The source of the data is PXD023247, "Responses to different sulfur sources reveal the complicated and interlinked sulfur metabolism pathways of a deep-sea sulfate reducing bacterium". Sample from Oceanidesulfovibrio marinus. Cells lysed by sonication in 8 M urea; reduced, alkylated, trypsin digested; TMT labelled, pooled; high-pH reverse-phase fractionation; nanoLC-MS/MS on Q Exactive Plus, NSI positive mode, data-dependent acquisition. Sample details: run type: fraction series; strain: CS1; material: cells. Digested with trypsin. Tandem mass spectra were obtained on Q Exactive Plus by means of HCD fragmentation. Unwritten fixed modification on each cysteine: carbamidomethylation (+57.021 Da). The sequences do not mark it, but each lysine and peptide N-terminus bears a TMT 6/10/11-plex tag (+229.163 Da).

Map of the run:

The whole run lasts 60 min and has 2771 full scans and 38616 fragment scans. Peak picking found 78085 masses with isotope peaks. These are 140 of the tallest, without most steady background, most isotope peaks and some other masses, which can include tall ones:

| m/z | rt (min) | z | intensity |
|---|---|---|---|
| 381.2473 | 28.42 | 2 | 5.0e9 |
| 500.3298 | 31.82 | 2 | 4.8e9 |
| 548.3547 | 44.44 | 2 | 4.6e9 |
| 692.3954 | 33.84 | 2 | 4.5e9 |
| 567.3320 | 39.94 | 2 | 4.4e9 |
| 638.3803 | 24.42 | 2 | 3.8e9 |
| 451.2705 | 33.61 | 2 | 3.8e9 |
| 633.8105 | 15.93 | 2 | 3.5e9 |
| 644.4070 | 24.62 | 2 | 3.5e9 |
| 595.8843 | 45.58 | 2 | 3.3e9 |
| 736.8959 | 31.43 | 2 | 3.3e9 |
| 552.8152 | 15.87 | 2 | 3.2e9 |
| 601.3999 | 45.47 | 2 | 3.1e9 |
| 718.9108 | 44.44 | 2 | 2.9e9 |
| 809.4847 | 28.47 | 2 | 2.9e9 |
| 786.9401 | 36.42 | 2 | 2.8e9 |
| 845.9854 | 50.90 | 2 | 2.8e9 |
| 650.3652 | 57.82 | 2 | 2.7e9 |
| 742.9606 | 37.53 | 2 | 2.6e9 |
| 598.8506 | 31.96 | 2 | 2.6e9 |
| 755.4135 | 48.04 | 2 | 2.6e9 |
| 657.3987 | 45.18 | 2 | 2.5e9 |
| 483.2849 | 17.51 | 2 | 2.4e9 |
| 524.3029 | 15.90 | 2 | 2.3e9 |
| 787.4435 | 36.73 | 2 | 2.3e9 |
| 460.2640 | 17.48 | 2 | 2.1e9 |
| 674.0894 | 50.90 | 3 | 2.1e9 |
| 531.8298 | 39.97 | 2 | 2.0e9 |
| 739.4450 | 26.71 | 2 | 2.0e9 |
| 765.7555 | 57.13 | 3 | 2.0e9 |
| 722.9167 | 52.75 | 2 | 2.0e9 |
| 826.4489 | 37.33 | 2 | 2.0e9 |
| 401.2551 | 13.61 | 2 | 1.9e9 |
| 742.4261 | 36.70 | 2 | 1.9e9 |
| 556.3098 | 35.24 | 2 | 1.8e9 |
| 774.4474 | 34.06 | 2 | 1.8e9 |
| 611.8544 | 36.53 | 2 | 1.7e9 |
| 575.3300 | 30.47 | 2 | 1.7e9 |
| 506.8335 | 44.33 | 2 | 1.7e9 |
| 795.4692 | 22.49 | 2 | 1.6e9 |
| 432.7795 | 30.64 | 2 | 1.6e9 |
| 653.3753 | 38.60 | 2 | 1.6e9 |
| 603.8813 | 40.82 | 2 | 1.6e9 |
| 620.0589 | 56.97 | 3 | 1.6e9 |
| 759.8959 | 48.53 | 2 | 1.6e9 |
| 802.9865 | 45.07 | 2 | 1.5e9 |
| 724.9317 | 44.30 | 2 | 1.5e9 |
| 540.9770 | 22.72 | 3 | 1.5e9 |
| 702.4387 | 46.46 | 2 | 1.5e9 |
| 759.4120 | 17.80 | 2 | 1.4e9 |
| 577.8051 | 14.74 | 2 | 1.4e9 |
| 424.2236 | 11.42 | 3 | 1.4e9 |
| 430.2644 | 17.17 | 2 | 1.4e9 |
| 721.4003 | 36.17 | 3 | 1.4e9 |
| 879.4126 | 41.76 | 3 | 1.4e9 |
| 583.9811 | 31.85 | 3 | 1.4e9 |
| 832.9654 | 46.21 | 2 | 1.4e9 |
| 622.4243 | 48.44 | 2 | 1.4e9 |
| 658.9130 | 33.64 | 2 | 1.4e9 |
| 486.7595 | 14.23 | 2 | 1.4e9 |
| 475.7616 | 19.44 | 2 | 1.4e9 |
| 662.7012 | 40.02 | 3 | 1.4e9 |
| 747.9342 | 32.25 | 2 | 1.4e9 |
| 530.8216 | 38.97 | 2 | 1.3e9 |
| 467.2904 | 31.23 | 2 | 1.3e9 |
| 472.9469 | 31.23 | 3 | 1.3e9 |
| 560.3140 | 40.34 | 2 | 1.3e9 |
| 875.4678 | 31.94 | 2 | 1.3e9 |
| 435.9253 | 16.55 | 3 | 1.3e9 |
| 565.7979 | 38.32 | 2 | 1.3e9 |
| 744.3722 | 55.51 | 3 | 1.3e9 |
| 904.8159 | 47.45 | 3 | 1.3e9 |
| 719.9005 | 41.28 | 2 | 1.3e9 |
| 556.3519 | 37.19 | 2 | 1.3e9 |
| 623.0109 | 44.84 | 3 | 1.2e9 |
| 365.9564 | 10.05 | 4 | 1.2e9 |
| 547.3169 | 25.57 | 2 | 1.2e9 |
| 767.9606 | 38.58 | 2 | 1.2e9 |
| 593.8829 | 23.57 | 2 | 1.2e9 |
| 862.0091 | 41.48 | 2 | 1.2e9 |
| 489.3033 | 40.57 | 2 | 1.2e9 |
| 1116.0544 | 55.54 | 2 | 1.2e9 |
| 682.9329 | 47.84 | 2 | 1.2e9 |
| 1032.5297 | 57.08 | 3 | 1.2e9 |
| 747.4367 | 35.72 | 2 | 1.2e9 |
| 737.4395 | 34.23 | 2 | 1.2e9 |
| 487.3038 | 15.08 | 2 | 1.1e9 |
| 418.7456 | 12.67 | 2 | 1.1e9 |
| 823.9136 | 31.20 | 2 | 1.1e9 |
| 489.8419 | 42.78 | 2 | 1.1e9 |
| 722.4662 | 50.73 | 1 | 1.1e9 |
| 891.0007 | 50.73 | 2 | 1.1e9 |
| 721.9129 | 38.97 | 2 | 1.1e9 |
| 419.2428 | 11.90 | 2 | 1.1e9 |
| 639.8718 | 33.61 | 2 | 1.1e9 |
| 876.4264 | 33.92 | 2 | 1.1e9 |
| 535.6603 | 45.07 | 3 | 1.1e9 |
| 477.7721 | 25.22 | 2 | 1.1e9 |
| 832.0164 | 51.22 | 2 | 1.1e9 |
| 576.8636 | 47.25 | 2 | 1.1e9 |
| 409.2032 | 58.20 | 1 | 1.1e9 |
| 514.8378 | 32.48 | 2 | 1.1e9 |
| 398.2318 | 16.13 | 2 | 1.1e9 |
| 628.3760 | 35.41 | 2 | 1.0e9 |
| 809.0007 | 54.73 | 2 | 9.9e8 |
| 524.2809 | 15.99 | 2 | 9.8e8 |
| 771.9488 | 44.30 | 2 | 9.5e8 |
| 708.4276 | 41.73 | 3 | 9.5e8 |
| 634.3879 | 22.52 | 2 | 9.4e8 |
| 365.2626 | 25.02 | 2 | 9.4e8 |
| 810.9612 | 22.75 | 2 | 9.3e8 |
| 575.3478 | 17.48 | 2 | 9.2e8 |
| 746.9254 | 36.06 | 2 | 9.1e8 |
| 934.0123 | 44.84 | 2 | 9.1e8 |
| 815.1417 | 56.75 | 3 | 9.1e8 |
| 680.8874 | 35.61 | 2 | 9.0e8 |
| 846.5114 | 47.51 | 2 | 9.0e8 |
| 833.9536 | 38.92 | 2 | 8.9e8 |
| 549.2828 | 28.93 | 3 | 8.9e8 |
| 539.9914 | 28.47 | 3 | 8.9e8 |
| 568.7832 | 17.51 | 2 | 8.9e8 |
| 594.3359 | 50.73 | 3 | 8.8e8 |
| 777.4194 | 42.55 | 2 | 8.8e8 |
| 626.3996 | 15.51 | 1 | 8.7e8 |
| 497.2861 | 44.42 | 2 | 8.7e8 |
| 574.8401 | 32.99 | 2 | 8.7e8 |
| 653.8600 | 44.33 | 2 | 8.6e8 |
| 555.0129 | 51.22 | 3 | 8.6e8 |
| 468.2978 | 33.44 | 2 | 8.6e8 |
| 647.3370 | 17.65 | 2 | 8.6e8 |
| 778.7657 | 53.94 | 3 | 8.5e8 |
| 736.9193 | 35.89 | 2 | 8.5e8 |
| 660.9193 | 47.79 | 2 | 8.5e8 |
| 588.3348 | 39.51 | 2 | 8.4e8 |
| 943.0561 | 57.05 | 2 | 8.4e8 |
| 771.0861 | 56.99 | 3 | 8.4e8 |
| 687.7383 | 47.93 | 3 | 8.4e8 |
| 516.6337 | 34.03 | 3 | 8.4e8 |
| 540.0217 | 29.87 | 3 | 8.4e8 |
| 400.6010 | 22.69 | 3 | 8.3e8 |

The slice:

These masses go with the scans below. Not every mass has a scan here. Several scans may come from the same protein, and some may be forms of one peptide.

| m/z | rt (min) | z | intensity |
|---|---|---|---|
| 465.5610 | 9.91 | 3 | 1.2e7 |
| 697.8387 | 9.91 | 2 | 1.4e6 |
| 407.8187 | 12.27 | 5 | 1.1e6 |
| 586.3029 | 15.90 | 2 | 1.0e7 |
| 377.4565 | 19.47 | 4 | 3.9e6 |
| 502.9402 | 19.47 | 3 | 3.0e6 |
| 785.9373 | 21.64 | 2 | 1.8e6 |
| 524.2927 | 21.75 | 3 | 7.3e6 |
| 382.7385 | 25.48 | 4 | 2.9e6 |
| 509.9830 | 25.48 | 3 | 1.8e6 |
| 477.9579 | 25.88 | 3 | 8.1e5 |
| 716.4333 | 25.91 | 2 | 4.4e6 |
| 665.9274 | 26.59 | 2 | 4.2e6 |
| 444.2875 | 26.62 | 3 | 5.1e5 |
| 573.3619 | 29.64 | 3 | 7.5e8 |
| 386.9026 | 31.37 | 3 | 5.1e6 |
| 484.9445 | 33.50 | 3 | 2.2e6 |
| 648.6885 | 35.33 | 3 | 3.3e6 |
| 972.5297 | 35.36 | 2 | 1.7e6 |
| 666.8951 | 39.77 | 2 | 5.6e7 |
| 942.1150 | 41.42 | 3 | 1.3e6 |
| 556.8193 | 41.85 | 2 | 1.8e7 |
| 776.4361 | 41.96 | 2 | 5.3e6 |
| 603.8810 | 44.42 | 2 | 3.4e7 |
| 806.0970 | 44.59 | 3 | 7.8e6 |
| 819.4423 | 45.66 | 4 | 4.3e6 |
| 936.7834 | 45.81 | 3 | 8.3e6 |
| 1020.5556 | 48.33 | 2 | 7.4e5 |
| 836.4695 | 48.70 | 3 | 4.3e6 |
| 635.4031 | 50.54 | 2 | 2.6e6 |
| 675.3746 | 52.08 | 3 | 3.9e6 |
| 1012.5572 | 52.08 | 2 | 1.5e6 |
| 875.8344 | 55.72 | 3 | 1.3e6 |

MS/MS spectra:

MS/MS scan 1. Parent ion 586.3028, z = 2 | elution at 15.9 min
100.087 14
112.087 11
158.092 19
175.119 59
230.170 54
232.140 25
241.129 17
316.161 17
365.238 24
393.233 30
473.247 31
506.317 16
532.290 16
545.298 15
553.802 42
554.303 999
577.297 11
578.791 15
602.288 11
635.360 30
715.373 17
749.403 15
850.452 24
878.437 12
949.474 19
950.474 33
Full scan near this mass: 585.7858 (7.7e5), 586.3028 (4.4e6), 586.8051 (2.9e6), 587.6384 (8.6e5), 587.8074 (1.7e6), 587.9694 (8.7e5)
Sequence: YLEGGTM(ox)R
Confidence in the match: 0.90
Fragment matches: y1 175.119; b1 393.233; b2 506.317; b3 635.360; b5 749.403; b6 850.452; y1-NH3 158.092; y5-CH4SO 473.247; y6-CH4SO 602.288; y7-CH4SO 715.373; a1 365.238; p-CH4SO^2+ 554.303; p-H2O^2+ 577.297; imm(R-NH3) 112.087; whole tag 230.170

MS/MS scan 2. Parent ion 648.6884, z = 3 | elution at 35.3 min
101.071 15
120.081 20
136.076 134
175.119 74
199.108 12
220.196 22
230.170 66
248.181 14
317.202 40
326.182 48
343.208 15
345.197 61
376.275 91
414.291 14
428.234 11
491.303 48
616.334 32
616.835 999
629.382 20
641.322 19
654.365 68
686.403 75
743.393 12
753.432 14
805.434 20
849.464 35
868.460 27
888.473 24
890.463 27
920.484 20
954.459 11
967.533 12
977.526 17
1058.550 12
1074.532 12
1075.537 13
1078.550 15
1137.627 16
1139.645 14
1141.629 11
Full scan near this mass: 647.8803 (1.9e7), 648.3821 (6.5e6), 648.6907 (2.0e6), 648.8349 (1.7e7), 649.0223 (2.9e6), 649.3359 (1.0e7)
Sequence: LASQGYQVDVYDK
Confidence in the match: 0.99
Fragment matches: y1 376.275; y2 491.303; y3 654.365; y4 753.432; y5 868.460; y6 967.533; b2 414.291; b4 629.382; b5 686.403; b6 849.464; b7 977.526; imm(Q) 101.071; imm(Y) 136.076; whole tag 230.170

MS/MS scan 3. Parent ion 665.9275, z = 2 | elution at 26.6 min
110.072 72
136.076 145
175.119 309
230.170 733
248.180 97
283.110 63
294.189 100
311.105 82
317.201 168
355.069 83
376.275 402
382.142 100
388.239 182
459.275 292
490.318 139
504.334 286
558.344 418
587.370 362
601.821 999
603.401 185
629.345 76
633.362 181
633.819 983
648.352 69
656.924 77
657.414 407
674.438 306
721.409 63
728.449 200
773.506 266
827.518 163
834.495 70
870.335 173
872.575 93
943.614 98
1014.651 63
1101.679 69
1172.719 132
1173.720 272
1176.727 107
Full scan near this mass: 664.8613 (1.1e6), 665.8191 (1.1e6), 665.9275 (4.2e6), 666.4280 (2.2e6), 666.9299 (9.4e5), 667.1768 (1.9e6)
Sequence: SAAVVAVQK
Confidence in the match: 0.99
Fragment matches: y1 376.275; y2 504.334; y3 603.401; y4 674.438; y5 773.506; y6 872.575; y7 943.614; y8 1014.651; b1 317.201; b2 388.239; b3 459.275; b4 558.344; b5 657.414; b6 728.449; b7 827.518; p-H2O^2+ 656.924; whole tag 230.170

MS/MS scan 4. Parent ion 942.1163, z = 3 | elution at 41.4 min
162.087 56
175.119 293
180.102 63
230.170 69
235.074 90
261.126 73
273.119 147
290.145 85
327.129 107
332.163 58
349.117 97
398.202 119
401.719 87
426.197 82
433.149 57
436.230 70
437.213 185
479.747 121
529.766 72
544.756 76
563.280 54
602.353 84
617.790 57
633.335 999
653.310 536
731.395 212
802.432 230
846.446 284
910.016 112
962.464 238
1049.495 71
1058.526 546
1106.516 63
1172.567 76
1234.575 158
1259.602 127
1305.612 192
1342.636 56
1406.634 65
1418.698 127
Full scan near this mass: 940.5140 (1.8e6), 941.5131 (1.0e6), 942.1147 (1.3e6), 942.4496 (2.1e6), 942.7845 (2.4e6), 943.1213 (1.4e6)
Sequence: VCIEACSGQAIM(ox)SNPDGGVPVFDR
Confidence in the match: 0.99
Fragment matches: y1 175.119; y2 290.145; y3 437.213; y5 633.335; y8 846.446; y10 1058.526; y10^2+ 529.766; y11 1172.567; y12 1259.602; y13 1406.634; b3 602.353; b4 731.395; b5 802.432; b6 962.464; b7 1049.495; b8 1106.516; b9 1234.575; b10 1305.612; b11 1418.698; y2-NH3 273.119; y13-CH4SO 1342.636; int. M(ox)S 235.074; int. IM(ox) 261.126; int. NPD 327.129; int. AIM(ox) 332.163; int. M(ox)SN 349.117; int. PDGGV 426.197; int. CSGQ 433.149; whole tag 230.170

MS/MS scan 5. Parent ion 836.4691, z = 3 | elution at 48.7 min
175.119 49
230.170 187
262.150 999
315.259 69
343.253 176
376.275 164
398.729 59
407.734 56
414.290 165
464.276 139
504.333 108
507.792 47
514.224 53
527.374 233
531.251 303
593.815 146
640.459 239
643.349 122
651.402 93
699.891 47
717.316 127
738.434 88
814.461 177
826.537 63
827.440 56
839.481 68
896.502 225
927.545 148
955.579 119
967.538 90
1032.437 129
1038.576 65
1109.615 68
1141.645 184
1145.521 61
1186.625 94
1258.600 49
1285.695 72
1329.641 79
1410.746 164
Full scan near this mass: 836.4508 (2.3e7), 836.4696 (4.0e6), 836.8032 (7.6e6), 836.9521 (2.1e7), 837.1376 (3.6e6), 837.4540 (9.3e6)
Sequence: GLGGNSVISDGVIAAAGTSFQK
Confidence in the match: 0.98
Fragment matches: y1 376.275; y2 504.333; y3 651.402; y4 738.434; y5 839.481; y6 896.502; y7 967.538; y8 1038.576; y9 1109.615; b7 814.461; b8 927.545; b11 1186.625; b12 1285.695; whole tag 230.170

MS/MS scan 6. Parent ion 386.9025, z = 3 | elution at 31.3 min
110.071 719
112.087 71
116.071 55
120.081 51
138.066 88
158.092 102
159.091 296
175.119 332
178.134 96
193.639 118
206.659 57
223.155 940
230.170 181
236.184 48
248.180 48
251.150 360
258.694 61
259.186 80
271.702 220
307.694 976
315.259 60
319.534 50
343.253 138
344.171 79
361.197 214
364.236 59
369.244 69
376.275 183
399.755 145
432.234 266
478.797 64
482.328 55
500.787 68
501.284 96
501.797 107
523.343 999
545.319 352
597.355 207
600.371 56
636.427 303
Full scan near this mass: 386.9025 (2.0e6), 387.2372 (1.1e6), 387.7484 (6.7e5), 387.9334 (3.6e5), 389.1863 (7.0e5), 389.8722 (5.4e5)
Sequence: RLDLAWR
Confidence in the match: 0.99
Fragment matches: y1 175.119; y2 361.197; y3 432.234; y4 545.319; b1^2+ 193.639; b3^2+ 307.694; b4^2+ 364.236; b5^2+ 399.755; y1-NH3 158.092; y2-NH3 344.171; b2-NH3 482.328; b3-NH3 597.355; imm(R-NH3) 112.087; imm(W) 159.091; whole tag 230.170

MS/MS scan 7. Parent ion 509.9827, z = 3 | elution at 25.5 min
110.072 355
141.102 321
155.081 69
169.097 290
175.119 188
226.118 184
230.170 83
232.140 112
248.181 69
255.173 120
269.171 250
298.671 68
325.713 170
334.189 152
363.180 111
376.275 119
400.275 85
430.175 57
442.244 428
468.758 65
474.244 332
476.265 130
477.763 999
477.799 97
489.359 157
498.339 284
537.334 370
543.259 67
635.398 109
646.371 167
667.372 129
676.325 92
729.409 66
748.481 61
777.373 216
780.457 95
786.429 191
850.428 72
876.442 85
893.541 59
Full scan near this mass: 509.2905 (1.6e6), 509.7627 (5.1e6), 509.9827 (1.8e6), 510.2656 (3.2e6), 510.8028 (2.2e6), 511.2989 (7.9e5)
Sequence: HTGAAIIHPLLR
Confidence in the match: 0.99
Fragment matches: y1 175.119; y4 498.339; y5 635.398; y6 748.481; b4^2+ 298.671; b5 667.372; b5^2+ 334.189; b6 780.457; b7 893.541; imm(H) 110.072; whole tag 230.170

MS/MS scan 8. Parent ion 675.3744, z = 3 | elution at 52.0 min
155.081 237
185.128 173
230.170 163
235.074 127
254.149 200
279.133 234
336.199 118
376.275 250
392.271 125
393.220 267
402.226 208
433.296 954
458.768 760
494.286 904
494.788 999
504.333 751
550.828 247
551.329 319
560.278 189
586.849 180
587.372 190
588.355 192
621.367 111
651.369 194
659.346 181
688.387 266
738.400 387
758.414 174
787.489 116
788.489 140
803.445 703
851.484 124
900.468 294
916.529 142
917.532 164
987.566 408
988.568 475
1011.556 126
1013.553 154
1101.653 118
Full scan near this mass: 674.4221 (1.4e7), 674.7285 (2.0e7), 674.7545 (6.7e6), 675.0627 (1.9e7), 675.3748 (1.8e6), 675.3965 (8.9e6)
Sequence: VMLDPDLPGVVVGDNVR
Confidence in the match: 0.90
Fragment matches: y5 560.278; y6 659.346; y7 758.414; y10 1011.556; b4 688.387; b6 900.468; b7 1013.553; whole tag 230.170
Probably mixed in: STVATNIAIALSM(ox)AGK (3+), giving y1 376.275; y2 433.296; y3 504.333; b4 588.355; y4 651.369; y5 738.400; b6 803.445; y6 851.484; b7 916.529; b8 987.566

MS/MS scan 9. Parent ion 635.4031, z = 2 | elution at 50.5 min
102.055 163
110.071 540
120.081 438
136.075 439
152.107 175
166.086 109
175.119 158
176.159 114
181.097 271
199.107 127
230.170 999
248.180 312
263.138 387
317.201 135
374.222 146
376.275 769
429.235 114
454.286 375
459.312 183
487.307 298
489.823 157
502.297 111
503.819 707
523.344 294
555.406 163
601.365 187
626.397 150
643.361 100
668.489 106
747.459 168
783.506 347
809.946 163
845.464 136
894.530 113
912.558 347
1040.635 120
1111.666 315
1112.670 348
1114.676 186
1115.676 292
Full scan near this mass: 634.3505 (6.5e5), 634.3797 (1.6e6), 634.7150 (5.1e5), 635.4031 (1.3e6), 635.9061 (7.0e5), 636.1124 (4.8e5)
Sequence: SGIFLFK
Confidence in the match: 0.95
Fragment matches: y1 376.275; y2 523.344; b1 317.201; b2 374.222; b3 487.307; b5 747.459; b6 894.530; a3 459.312; p-H2O^2+ 626.397; imm(F) 120.081; whole tag 230.170

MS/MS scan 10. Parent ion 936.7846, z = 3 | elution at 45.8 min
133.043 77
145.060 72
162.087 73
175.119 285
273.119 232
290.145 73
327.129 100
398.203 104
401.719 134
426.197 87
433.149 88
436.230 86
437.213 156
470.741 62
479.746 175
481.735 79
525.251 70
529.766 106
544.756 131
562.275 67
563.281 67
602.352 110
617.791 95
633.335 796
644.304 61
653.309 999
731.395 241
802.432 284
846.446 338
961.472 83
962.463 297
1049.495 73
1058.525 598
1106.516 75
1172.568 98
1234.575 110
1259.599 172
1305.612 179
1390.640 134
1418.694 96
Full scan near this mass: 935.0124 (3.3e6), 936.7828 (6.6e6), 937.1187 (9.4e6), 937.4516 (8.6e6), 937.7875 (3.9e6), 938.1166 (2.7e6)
Relative to scan 4, this peptide measures about 16.00 Da lighter. Recurring here: that scan's y2, y3, y5, y8, y10, y10^2+, y11 and y12. Moved by the same mass: scan 4's y13 to 1390.640.
Sequence: VCIEACSGQAIMSNPDGGVPVFDR
Confidence in the match: 0.99
Fragment matches: y1 175.119; y2 290.145; y3 437.213; y5 633.335; y8 846.446; y9 961.472; y10 1058.525; y10^2+ 529.766; y11 1172.568; y12 1259.599; y13 1390.640; b3 602.352; b4 731.395; b5 802.432; b6 962.463; b7 1049.495; b8 1106.516; b9 1234.575; b10 1305.612; b11 1418.694; y2-NH3 273.119; int. SG 145.060; int. NPD 327.129; int. PDGGV 426.197; int. CSGQ 433.149; imm(C(cam)) 133.043

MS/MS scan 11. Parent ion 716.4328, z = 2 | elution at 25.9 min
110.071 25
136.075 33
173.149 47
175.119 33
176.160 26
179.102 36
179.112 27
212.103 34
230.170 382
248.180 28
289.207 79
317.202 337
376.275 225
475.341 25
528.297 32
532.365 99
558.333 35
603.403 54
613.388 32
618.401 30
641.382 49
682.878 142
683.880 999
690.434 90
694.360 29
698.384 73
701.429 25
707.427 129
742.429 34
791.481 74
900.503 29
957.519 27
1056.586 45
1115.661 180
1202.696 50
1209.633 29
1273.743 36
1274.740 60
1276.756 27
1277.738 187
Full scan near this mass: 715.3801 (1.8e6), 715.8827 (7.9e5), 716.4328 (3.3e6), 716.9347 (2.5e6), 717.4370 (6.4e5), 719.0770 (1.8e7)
Sequence: SPNLTSAGVK
Confidence in the match: 0.99
Fragment matches: y1 376.275; y2 475.341; y3 532.365; y4 603.403; y5 690.434; y6 791.481; y9 1115.661; y9^2+ 558.333; b1 317.202; b3 528.297; b4 641.382; b5 742.429; b7 900.503; b8 957.519; b9 1056.586; a1 289.207; a4 613.388; p-H2O^2+ 707.427; whole tag 230.170

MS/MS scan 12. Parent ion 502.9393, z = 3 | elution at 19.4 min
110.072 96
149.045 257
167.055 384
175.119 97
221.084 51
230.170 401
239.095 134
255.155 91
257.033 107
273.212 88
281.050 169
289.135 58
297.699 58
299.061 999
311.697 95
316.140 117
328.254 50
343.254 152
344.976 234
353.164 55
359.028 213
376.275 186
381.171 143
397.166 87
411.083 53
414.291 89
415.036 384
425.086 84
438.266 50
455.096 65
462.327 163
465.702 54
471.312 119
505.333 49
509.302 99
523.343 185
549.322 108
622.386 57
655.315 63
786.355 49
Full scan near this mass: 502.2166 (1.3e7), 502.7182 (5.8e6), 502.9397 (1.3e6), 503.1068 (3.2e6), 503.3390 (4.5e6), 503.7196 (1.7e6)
Sequence: AHALVMHDLDR
Confidence in the match: 0.90
Fragment matches: y1 175.119; y5 655.315; y6 786.355; b2 438.266; b3 509.302; b3^2+ 255.155; b4 622.386; b4^2+ 311.697; a1 273.212; imm(H) 110.072; whole tag 230.170

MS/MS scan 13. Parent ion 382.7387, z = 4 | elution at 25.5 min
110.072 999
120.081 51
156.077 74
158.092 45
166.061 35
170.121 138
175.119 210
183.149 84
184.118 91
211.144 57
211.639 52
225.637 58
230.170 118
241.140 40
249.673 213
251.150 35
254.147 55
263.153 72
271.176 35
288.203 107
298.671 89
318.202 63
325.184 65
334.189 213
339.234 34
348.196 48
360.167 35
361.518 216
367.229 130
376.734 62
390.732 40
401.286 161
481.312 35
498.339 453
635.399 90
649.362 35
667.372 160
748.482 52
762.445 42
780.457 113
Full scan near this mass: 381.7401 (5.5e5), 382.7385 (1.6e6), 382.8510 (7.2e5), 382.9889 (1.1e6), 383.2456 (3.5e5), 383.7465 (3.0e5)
The same neutral mass as scan 7, in a different charge state and at about the same time. Recurring here: scan 7's b4^2+, b5, b5^2+, b6, y1, y4, y5 and y6.
Sequence: HTGAAIIHPLLR
Confidence in the match: 0.99
Fragment matches: y1 175.119; y2 288.203; y3 401.286; y4 498.339; y4^2+ 249.673; y5 635.399; y5^2+ 318.202; y6 748.482; b1 367.229; b1^2+ 184.118; b3^2+ 263.153; b4^2+ 298.671; b5 667.372; b5^2+ 334.189; b6 780.457; b6^2+ 390.732; y1-NH3 158.092; y2-NH3 271.176; y4-NH3 481.312; b2-H2O^2+ 225.637; b3-H2O^2+ 254.147; b5-H2O 649.362; b5-H2O^2+ 325.184; b6-H2O 762.445; a1 339.234; int. PL-CO 183.149; int. PL 211.144; int. IH 251.150; imm(H) 110.072; whole tag 230.170

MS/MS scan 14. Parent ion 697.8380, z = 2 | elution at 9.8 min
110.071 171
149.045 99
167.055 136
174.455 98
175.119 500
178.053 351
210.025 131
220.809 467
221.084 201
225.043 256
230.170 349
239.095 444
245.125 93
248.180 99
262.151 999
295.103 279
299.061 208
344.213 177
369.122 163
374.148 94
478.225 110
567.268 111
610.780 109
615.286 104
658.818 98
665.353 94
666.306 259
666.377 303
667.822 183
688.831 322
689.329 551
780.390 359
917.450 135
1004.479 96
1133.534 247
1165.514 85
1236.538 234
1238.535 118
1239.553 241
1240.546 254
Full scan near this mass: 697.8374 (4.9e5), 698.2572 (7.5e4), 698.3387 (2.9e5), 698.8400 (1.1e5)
Sequence: NCYLHSESR
Confidence in the match: 0.99
Fragment matches: y1 175.119; y2 262.151; y4 478.225; y5 615.286; b1 344.213; b4 780.390; b5 917.450; b6 1004.479; b7 1133.534; b7^2+ 567.268; b8^2+ 610.780; y2-NH3 245.125; p-H2O^2+ 688.831; p-NH3^2+ 689.329; imm(H) 110.071; whole tag 230.170

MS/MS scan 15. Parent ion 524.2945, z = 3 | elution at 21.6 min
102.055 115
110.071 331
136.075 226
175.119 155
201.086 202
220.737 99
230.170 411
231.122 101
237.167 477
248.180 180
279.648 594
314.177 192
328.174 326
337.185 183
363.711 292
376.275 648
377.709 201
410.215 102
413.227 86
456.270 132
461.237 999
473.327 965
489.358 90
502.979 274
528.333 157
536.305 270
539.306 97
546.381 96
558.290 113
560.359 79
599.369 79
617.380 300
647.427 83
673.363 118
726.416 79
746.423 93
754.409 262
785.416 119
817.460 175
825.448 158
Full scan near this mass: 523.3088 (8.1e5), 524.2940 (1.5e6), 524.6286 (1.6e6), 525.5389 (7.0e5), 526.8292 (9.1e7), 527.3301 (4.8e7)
Sequence: ACPPVAEGSPK
Confidence in the match: 0.99
Fragment matches: y1 376.275; y2 473.327; y2^2+ 237.167; y3 560.359; y4 617.380; y5 746.423; y6 817.460; b2 461.237; b3 558.290; b5 754.409; b6 825.448; y4-H2O 599.369; a5 726.416; int. AE 201.086; imm(E) 102.055; whole tag 230.170

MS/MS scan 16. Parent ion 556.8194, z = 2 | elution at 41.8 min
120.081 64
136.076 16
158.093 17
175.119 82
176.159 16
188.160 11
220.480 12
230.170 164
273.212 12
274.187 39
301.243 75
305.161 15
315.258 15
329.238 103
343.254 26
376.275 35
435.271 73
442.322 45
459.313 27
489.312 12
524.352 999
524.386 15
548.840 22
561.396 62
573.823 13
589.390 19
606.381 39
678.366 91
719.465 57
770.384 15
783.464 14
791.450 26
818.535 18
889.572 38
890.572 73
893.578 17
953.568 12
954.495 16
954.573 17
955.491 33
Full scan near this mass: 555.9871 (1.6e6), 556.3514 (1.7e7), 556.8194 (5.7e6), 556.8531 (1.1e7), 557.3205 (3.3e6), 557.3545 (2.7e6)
Sequence: LYGDIFR
Confidence in the match: 0.98
Fragment matches: y1 175.119; y3 435.271; y6 770.384; b1 343.254; b4 678.366; b5 791.450; y1-NH3 158.093; y2-NH3 305.161; a1 315.258; imm(F) 120.081; imm(Y) 136.076; whole tag 230.170

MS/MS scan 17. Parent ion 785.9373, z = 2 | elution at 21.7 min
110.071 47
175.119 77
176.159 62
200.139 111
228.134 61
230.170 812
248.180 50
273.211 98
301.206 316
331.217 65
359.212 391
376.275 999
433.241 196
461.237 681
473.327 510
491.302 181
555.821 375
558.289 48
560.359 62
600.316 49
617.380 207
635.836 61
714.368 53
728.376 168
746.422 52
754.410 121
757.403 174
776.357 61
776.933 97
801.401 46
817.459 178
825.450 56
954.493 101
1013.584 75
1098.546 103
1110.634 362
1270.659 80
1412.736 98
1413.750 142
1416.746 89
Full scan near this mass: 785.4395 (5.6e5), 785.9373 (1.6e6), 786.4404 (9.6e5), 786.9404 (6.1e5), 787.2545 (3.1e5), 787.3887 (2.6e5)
Same neutral mass as scan 15, at another charge and at about the same time. Recurring here: scan 15's b5, b6, y1, y2, y3, y4, y5 and y6.
Sequence: ACPPVAEGSPK
Confidence in the match: 0.99
Fragment matches: y1 376.275; y2 473.327; y3 560.359; y4 617.380; y5 746.422; y6 817.459; y8 1013.584; y9 1110.634; y9^2+ 555.821; y10 1270.659; y10^2+ 635.836; b1 301.206; b2 461.237; b3 558.289; b5 754.410; b6 825.450; b7 954.493; b9 1098.546; a1 273.211; a2 433.241; p-H2O^2+ 776.933; whole tag 230.170

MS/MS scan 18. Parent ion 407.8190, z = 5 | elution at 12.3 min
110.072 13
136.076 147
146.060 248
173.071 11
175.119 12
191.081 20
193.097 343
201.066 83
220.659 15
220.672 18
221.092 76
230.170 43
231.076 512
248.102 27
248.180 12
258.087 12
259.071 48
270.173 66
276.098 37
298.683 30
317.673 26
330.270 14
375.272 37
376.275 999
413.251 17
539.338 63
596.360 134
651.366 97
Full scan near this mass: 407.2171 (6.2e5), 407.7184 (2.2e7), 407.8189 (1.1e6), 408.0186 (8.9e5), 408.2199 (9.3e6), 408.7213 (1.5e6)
Sequence: unassigned

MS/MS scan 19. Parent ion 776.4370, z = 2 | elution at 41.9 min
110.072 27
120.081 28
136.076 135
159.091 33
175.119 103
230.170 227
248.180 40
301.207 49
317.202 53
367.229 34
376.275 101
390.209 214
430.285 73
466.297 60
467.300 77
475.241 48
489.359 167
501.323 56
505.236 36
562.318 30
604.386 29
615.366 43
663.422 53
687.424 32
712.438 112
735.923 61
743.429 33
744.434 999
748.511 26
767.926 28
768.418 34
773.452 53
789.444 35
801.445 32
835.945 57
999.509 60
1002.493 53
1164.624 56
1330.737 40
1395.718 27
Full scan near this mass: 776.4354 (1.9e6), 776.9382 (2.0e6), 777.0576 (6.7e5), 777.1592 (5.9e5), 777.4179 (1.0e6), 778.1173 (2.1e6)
Sequence: SLANWM(ox)DLK
Confidence in the match: 0.99
Fragment matches: y1 376.275; y2 489.359; y3 604.386; b1 317.202; b2 430.285; b3 501.323; b4 615.366; b5 801.445; y4-CH4SO 687.424; b7-CH4SO 999.509; a5 773.452; p-CH4SO^2+ 744.434; p-NH3^2+ 767.926; imm(W) 159.091; whole tag 230.170
Probably mixed in: AFNVQFLDSQR (2+), giving y1 175.119; y3 390.209; y4 505.236; b3 562.318; b5 789.444; b8 1164.624

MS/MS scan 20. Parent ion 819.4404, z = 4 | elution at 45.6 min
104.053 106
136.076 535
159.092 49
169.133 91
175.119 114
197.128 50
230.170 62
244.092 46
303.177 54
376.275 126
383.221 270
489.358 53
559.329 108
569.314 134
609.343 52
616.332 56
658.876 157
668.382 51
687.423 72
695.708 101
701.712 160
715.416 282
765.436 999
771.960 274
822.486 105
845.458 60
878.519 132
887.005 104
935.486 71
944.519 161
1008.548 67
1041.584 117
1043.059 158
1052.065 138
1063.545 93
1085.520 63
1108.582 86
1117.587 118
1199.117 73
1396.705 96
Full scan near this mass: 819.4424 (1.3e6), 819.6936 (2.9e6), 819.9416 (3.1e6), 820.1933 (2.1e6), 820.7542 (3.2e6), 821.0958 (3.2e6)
Sequence: ITN(deam)GDKEVLLTEDQSMYIPVGTVHR
Confidence in the match: 0.95
Fragment matches: y1 175.119; y5 569.314; y6 668.382; y7 765.436; y7^2+ 383.221; y8 878.519; y9 1041.584; b3 559.329; b7^2+ 609.343; b8^2+ 658.876; b9^2+ 715.416; b10^2+ 771.960; b11^2+ 822.486; b12^2+ 887.005; b13^2+ 944.519; b14^2+ 1008.548; b15^2+ 1052.065; b16^2+ 1117.587; b17^2+ 1199.117; b15-H2O^2+ 1043.059; b16-H2O^2+ 1108.582; int. PV-CO 169.133; int. PV 197.128; int. DQ 244.092; imm(M) 104.053; imm(Y) 136.076; whole tag 230.170

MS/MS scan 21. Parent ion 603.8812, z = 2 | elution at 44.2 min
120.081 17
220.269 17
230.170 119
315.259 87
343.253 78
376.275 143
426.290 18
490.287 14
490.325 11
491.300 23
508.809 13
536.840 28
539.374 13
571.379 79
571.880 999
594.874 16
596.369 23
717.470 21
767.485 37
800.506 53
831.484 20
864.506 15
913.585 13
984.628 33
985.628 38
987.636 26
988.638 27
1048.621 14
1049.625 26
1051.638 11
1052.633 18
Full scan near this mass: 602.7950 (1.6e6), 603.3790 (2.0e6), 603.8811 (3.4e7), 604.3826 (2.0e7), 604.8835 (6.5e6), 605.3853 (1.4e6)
Sequence: no reliable match

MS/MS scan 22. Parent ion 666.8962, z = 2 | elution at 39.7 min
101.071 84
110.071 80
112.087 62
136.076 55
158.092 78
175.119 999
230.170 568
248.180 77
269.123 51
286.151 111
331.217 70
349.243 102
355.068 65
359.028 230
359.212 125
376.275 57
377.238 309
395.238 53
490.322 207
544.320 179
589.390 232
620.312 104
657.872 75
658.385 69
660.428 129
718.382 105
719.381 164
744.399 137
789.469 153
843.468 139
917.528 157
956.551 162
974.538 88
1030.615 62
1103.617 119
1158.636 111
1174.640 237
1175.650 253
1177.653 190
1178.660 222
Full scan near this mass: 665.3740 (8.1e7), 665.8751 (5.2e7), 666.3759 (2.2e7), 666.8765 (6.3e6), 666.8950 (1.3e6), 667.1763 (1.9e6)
Sequence: FLVAEQLQR
Confidence in the match: 0.99
Fragment matches: y1 175.119; y4 544.320; y6 744.399; y7 843.468; y8 956.551; b1 377.238; b2 490.322; b3 589.390; b4 660.428; b5 789.469; b6 917.528; b7 1030.615; y1-NH3 158.092; y2-NH3 286.151; a1 349.243; p-NH3^2+ 658.385; imm(Q) 101.071; imm(R-NH3) 112.087; whole tag 230.170

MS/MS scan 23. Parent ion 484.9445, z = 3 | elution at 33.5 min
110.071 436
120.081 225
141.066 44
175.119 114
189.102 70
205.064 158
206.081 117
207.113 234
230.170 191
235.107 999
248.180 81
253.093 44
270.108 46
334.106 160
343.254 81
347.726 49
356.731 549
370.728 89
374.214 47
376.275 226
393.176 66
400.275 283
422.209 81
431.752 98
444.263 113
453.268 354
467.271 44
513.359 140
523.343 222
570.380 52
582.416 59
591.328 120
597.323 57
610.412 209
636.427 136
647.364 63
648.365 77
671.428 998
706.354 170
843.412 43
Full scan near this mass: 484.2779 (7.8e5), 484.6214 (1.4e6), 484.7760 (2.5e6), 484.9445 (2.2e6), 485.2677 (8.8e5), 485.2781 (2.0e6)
Sequence: GLPLHN(deam)ALMTR
Confidence in the match: 0.98
Fragment matches: y1 175.119; y5 591.328; y6 706.354; y7 843.412; y7^2+ 422.209; b2 400.275; b4 610.412; b6^2+ 431.752; b7^2+ 467.271; a4 582.416; imm(H) 110.071; whole tag 230.170

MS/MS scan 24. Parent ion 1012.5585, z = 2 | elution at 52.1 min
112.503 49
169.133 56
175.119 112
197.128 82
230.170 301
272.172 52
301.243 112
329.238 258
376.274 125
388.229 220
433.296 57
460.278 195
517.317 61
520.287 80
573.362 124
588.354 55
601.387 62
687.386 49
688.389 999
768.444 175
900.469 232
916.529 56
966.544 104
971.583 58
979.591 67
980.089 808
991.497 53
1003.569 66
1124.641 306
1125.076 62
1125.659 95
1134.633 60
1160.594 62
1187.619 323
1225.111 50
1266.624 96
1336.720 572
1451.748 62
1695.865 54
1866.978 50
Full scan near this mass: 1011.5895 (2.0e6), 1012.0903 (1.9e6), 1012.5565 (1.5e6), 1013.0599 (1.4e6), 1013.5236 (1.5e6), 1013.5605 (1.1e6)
Sequence: VMLDPDLPGVVVGDNVR
Confidence in the match: 0.90
Fragment matches: y1 175.119; y3 388.229; y11 1124.641; y13 1336.720; y14 1451.748; y16 1695.865; b1 329.238; b2 460.278; b3 573.362; b4 688.389; b6 900.469; a1 301.243; whole tag 230.170

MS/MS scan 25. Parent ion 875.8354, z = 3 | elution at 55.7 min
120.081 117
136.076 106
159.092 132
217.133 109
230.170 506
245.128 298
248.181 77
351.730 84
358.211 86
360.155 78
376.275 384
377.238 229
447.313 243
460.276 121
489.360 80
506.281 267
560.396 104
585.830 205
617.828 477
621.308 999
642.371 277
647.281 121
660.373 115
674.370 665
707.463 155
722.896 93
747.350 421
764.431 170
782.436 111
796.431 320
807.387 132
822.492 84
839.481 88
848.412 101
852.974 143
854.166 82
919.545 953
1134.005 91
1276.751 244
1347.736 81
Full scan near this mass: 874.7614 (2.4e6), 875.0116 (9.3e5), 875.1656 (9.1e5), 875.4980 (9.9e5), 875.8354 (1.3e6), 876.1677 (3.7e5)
Sequence: KDAQGM(ox)ELPFIPDFLAK with an M+2 precursor
Confidence in the match: 0.99
Fragment matches: y1 376.275; y2 447.313; y3 560.396; y4 707.463; y5 822.492; y6 919.545; y6^2+ 460.276; y9 1276.751; b2^2+ 351.730; b7^2+ 617.828; b8 1347.736; b8^2+ 674.370; b9^2+ 722.896; b10^2+ 796.431; b11^2+ 852.974; int. PF-CO 217.133; int. PF 245.128; int. LPF 358.211; int. PDF 360.155; imm(F) 120.081; whole tag 230.170

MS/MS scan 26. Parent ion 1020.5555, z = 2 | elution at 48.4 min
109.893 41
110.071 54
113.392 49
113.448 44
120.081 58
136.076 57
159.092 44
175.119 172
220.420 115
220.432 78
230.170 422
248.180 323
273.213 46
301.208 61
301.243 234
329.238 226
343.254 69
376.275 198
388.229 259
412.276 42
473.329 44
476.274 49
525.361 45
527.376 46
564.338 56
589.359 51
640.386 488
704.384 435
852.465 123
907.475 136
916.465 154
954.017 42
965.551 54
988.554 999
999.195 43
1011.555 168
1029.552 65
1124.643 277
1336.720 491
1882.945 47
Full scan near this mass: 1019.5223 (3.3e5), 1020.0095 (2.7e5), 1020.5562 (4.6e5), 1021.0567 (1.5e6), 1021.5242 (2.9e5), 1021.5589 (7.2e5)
Compared with scan 24, the neutral mass is about 15.99 Da heavier. Recurring here: scan 24's b1, y1, y3, y11 and y13. Shifted by that mass: that scan's b2 to 476.274, b3 to 589.359, b4 to 704.384, b6 to 916.465.
Sequence: VM(ox)LDPDLPGVVVGDNVR
Confidence in the match: 0.99
Fragment matches: y1 175.119; y3 388.229; y10 1011.555; y11 1124.643; y13 1336.720; b1 329.238; b2 476.274; b3 589.359; b4 704.384; b6 916.465; b7 1029.552; b2-CH4SO 412.276; b3-CH4SO 525.361; b4-CH4SO 640.386; b6-CH4SO 852.465; b7-CH4SO 965.551; a1 301.243; p-CH4SO^2+ 988.554; whole tag 230.170

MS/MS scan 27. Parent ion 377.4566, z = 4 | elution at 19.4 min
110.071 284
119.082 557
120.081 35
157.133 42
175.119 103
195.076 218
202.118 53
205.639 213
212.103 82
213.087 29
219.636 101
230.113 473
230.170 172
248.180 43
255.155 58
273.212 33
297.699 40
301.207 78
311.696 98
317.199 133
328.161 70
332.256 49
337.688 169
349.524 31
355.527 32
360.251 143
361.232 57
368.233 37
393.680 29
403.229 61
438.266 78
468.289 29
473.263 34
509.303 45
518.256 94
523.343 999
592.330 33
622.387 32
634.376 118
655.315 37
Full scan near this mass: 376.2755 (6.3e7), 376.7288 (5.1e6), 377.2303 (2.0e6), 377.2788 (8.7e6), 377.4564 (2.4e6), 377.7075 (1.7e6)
Same neutral mass as scan 12, in a different charge state and at about the same time. Shared peaks include scan 12's b2, b3, b3^2+, b4, b4^2+, y1 and y5.
Sequence: AHALVMHDLDR
Confidence in the match: 0.99
Fragment matches: y1 175.119; y3 403.229; y3^2+ 202.118; y4 518.256; y5 655.315; y5^2+ 328.161; y6^2+ 393.680; b1 301.207; b2 438.266; b2^2+ 219.636; b3 509.303; b3^2+ 255.155; b4 622.387; b4^2+ 311.696; b5^2+ 361.232; a1 273.212; imm(H) 110.071; whole tag 230.170

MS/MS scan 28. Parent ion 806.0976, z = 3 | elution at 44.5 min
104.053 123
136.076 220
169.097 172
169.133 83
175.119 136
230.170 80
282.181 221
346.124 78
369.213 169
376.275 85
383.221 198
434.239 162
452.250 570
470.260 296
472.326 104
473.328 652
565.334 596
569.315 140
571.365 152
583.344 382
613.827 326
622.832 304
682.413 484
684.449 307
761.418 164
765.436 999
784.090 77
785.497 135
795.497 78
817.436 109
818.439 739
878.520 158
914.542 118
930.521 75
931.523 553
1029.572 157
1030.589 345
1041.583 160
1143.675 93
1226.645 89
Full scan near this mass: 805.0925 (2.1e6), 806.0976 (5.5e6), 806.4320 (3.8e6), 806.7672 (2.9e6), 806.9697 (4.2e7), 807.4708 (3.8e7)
Against scan 20, this peptide measures about 858.46 Da lighter. The peaks in common include that scan's y1, y5, y7, y7^2+, y8 and y9.
Sequence: EVLLTEDQSMYIPVGTVHR
Confidence in the match: 0.99
Fragment matches: y1 175.119; y5 569.315; y7 765.436; y7^2+ 383.221; y8 878.520; y9 1041.583; b3 571.365; b4 684.449; b5 785.497; b6 914.542; b7 1029.572; b9-H2O 1226.645; int. TED 346.124; imm(M) 104.053; imm(Y) 136.076; whole tag 230.170

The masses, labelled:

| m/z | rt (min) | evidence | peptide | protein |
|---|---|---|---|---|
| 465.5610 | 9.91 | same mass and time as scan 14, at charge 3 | NCYLHSESR | mannose-1-phosphate guanylyltransferase (A0ABX6NGU3) |
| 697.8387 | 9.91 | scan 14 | NCYLHSESR | mannose-1-phosphate guanylyltransferase (A0ABX6NGU3) |
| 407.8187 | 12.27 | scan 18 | unlabelled | - |
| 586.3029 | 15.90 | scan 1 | YLEGGTM(ox)R | Electron transfer flavoprotein-ubiquinone oxidoreductase (A0ABX6NM05) |
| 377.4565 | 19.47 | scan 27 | AHALVMHDLDR | histidine kinase (A0ABX6NK05) |
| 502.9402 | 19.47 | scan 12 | AHALVMHDLDR | histidine kinase (A0ABX6NK05) |
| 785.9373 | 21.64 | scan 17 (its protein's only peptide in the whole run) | ACPPVAEGSPK | diguanylate cyclase (A0ABX6NFI1) (rests on one peptide) |
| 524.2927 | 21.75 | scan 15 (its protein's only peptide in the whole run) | ACPPVAEGSPK | diguanylate cyclase (A0ABX6NFI1) (rests on one peptide) |
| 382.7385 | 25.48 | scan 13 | HTGAAIIHPLLR | Flavocytochrome c (A0ABX6NBZ4) |
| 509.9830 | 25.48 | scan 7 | HTGAAIIHPLLR | Flavocytochrome c (A0ABX6NBZ4) |
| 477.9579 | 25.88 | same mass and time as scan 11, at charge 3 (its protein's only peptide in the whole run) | SPNLTSAGVK | L,D-TPase catalytic domain-containing protein (A0A6P1ZMP6) (rests on one peptide) |
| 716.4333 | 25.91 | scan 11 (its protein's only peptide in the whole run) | SPNLTSAGVK | L,D-TPase catalytic domain-containing protein (A0A6P1ZMP6) (rests on one peptide) |
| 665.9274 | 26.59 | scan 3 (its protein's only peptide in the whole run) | SAAVVAVQK | TRAP transporter permease (A0ABX6NBD3) (rests on one peptide) |
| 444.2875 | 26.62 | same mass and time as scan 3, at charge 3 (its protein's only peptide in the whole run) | SAAVVAVQK | TRAP transporter permease (A0ABX6NBD3) (rests on one peptide) |
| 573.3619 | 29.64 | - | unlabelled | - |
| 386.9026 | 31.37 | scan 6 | RLDLAWR | histidine kinase (A0ABX6NK05) |
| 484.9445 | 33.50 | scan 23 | GLPLHN(deam)ALMTR | Electron transfer flavoprotein-ubiquinone oxidoreductase (A0ABX6NM05) |
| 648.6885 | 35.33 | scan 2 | LASQGYQVDVYDK | Glutamate synthase (A0ABX6NKZ9) |
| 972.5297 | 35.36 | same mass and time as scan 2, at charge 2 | LASQGYQVDVYDK | Glutamate synthase (A0ABX6NKZ9) |
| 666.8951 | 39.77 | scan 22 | FLVAEQLQR | mannose-1-phosphate guanylyltransferase (A0ABX6NGU3) |
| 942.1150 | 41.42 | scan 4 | VCIEACSGQAIM(ox)SNPDGGVPVFDR | Electron transfer flavoprotein-ubiquinone oxidoreductase (A0ABX6NM05) |
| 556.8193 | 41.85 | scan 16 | LYGDIFR | histidine kinase (A0ABX6NK05) |
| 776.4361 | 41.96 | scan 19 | SLANWM(ox)DLK | Glutamate synthase (A0ABX6NKZ9) |
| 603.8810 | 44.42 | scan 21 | unlabelled | - |
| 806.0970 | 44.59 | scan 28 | EVLLTEDQSMYIPVGTVHR | mannose-1-phosphate guanylyltransferase (A0ABX6NGU3) |
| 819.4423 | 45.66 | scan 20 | ITN(deam)GDKEVLLTEDQSMYIPVGTVHR | mannose-1-phosphate guanylyltransferase (A0ABX6NGU3) |
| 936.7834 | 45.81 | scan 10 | VCIEACSGQAIMSNPDGGVPVFDR | Electron transfer flavoprotein-ubiquinone oxidoreductase (A0ABX6NM05) |
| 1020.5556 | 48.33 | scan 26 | VM(ox)LDPDLPGVVVGDNVR | histidine kinase (A0ABX6NK05) |
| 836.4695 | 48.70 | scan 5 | GLGGNSVISDGVIAAAGTSFQK | Flavocytochrome c (A0ABX6NBZ4) |
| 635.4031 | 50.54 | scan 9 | SGIFLFK | mannose-1-phosphate guanylyltransferase (A0ABX6NGU3) |
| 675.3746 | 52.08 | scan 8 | VMLDPDLPGVVVGDNVR | histidine kinase (A0ABX6NK05) |
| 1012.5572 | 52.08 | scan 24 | VMLDPDLPGVVVGDNVR | histidine kinase (A0ABX6NK05) |
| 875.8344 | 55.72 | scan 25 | KDAQGM(ox)ELPFIPDFLAK with an M+2 precursor | Electron transfer flavoprotein-ubiquinone oxidoreductase (A0ABX6NM05) |

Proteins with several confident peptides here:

- Scans 1, 4, 10, 23 and 25: 4 peptides of Electron transfer flavoprotein-ubiquinone oxidoreductase (E8L03_08905, A0ABX6NM05). These scans cover residues 121-137, 317-324, 482-492 and 543-566 of its 606 residues.
- Scans 2 and 19: 2 peptides of Glutamate synthase (E8L03_09960, A0ABX6NKZ9). These scans cover residues 37-49 and 329-337 of its 356 residues.
- Scans 5, 7 and 13: 2 peptides of Flavocytochrome c (E8L03_01555, A0ABX6NBZ4). These scans cover residues 53-74 and 144-155 of its 474 residues.
- Scans 6, 8, 12, 16, 24, 26 and 27: 4 peptides of histidine kinase (E8L03_19595, A0ABX6NK05). These scans cover residues 75-81, 104-114, 139-145 and 652-668 of its 930 residues.
- Scans 9, 14, 20, 22 and 28: 5 peptides of mannose-1-phosphate guanylyltransferase (E8L03_12975, A0ABX6NGU3). These scans cover residues 63-71, 189-195, 297-305 and 406-430 of its 469 residues.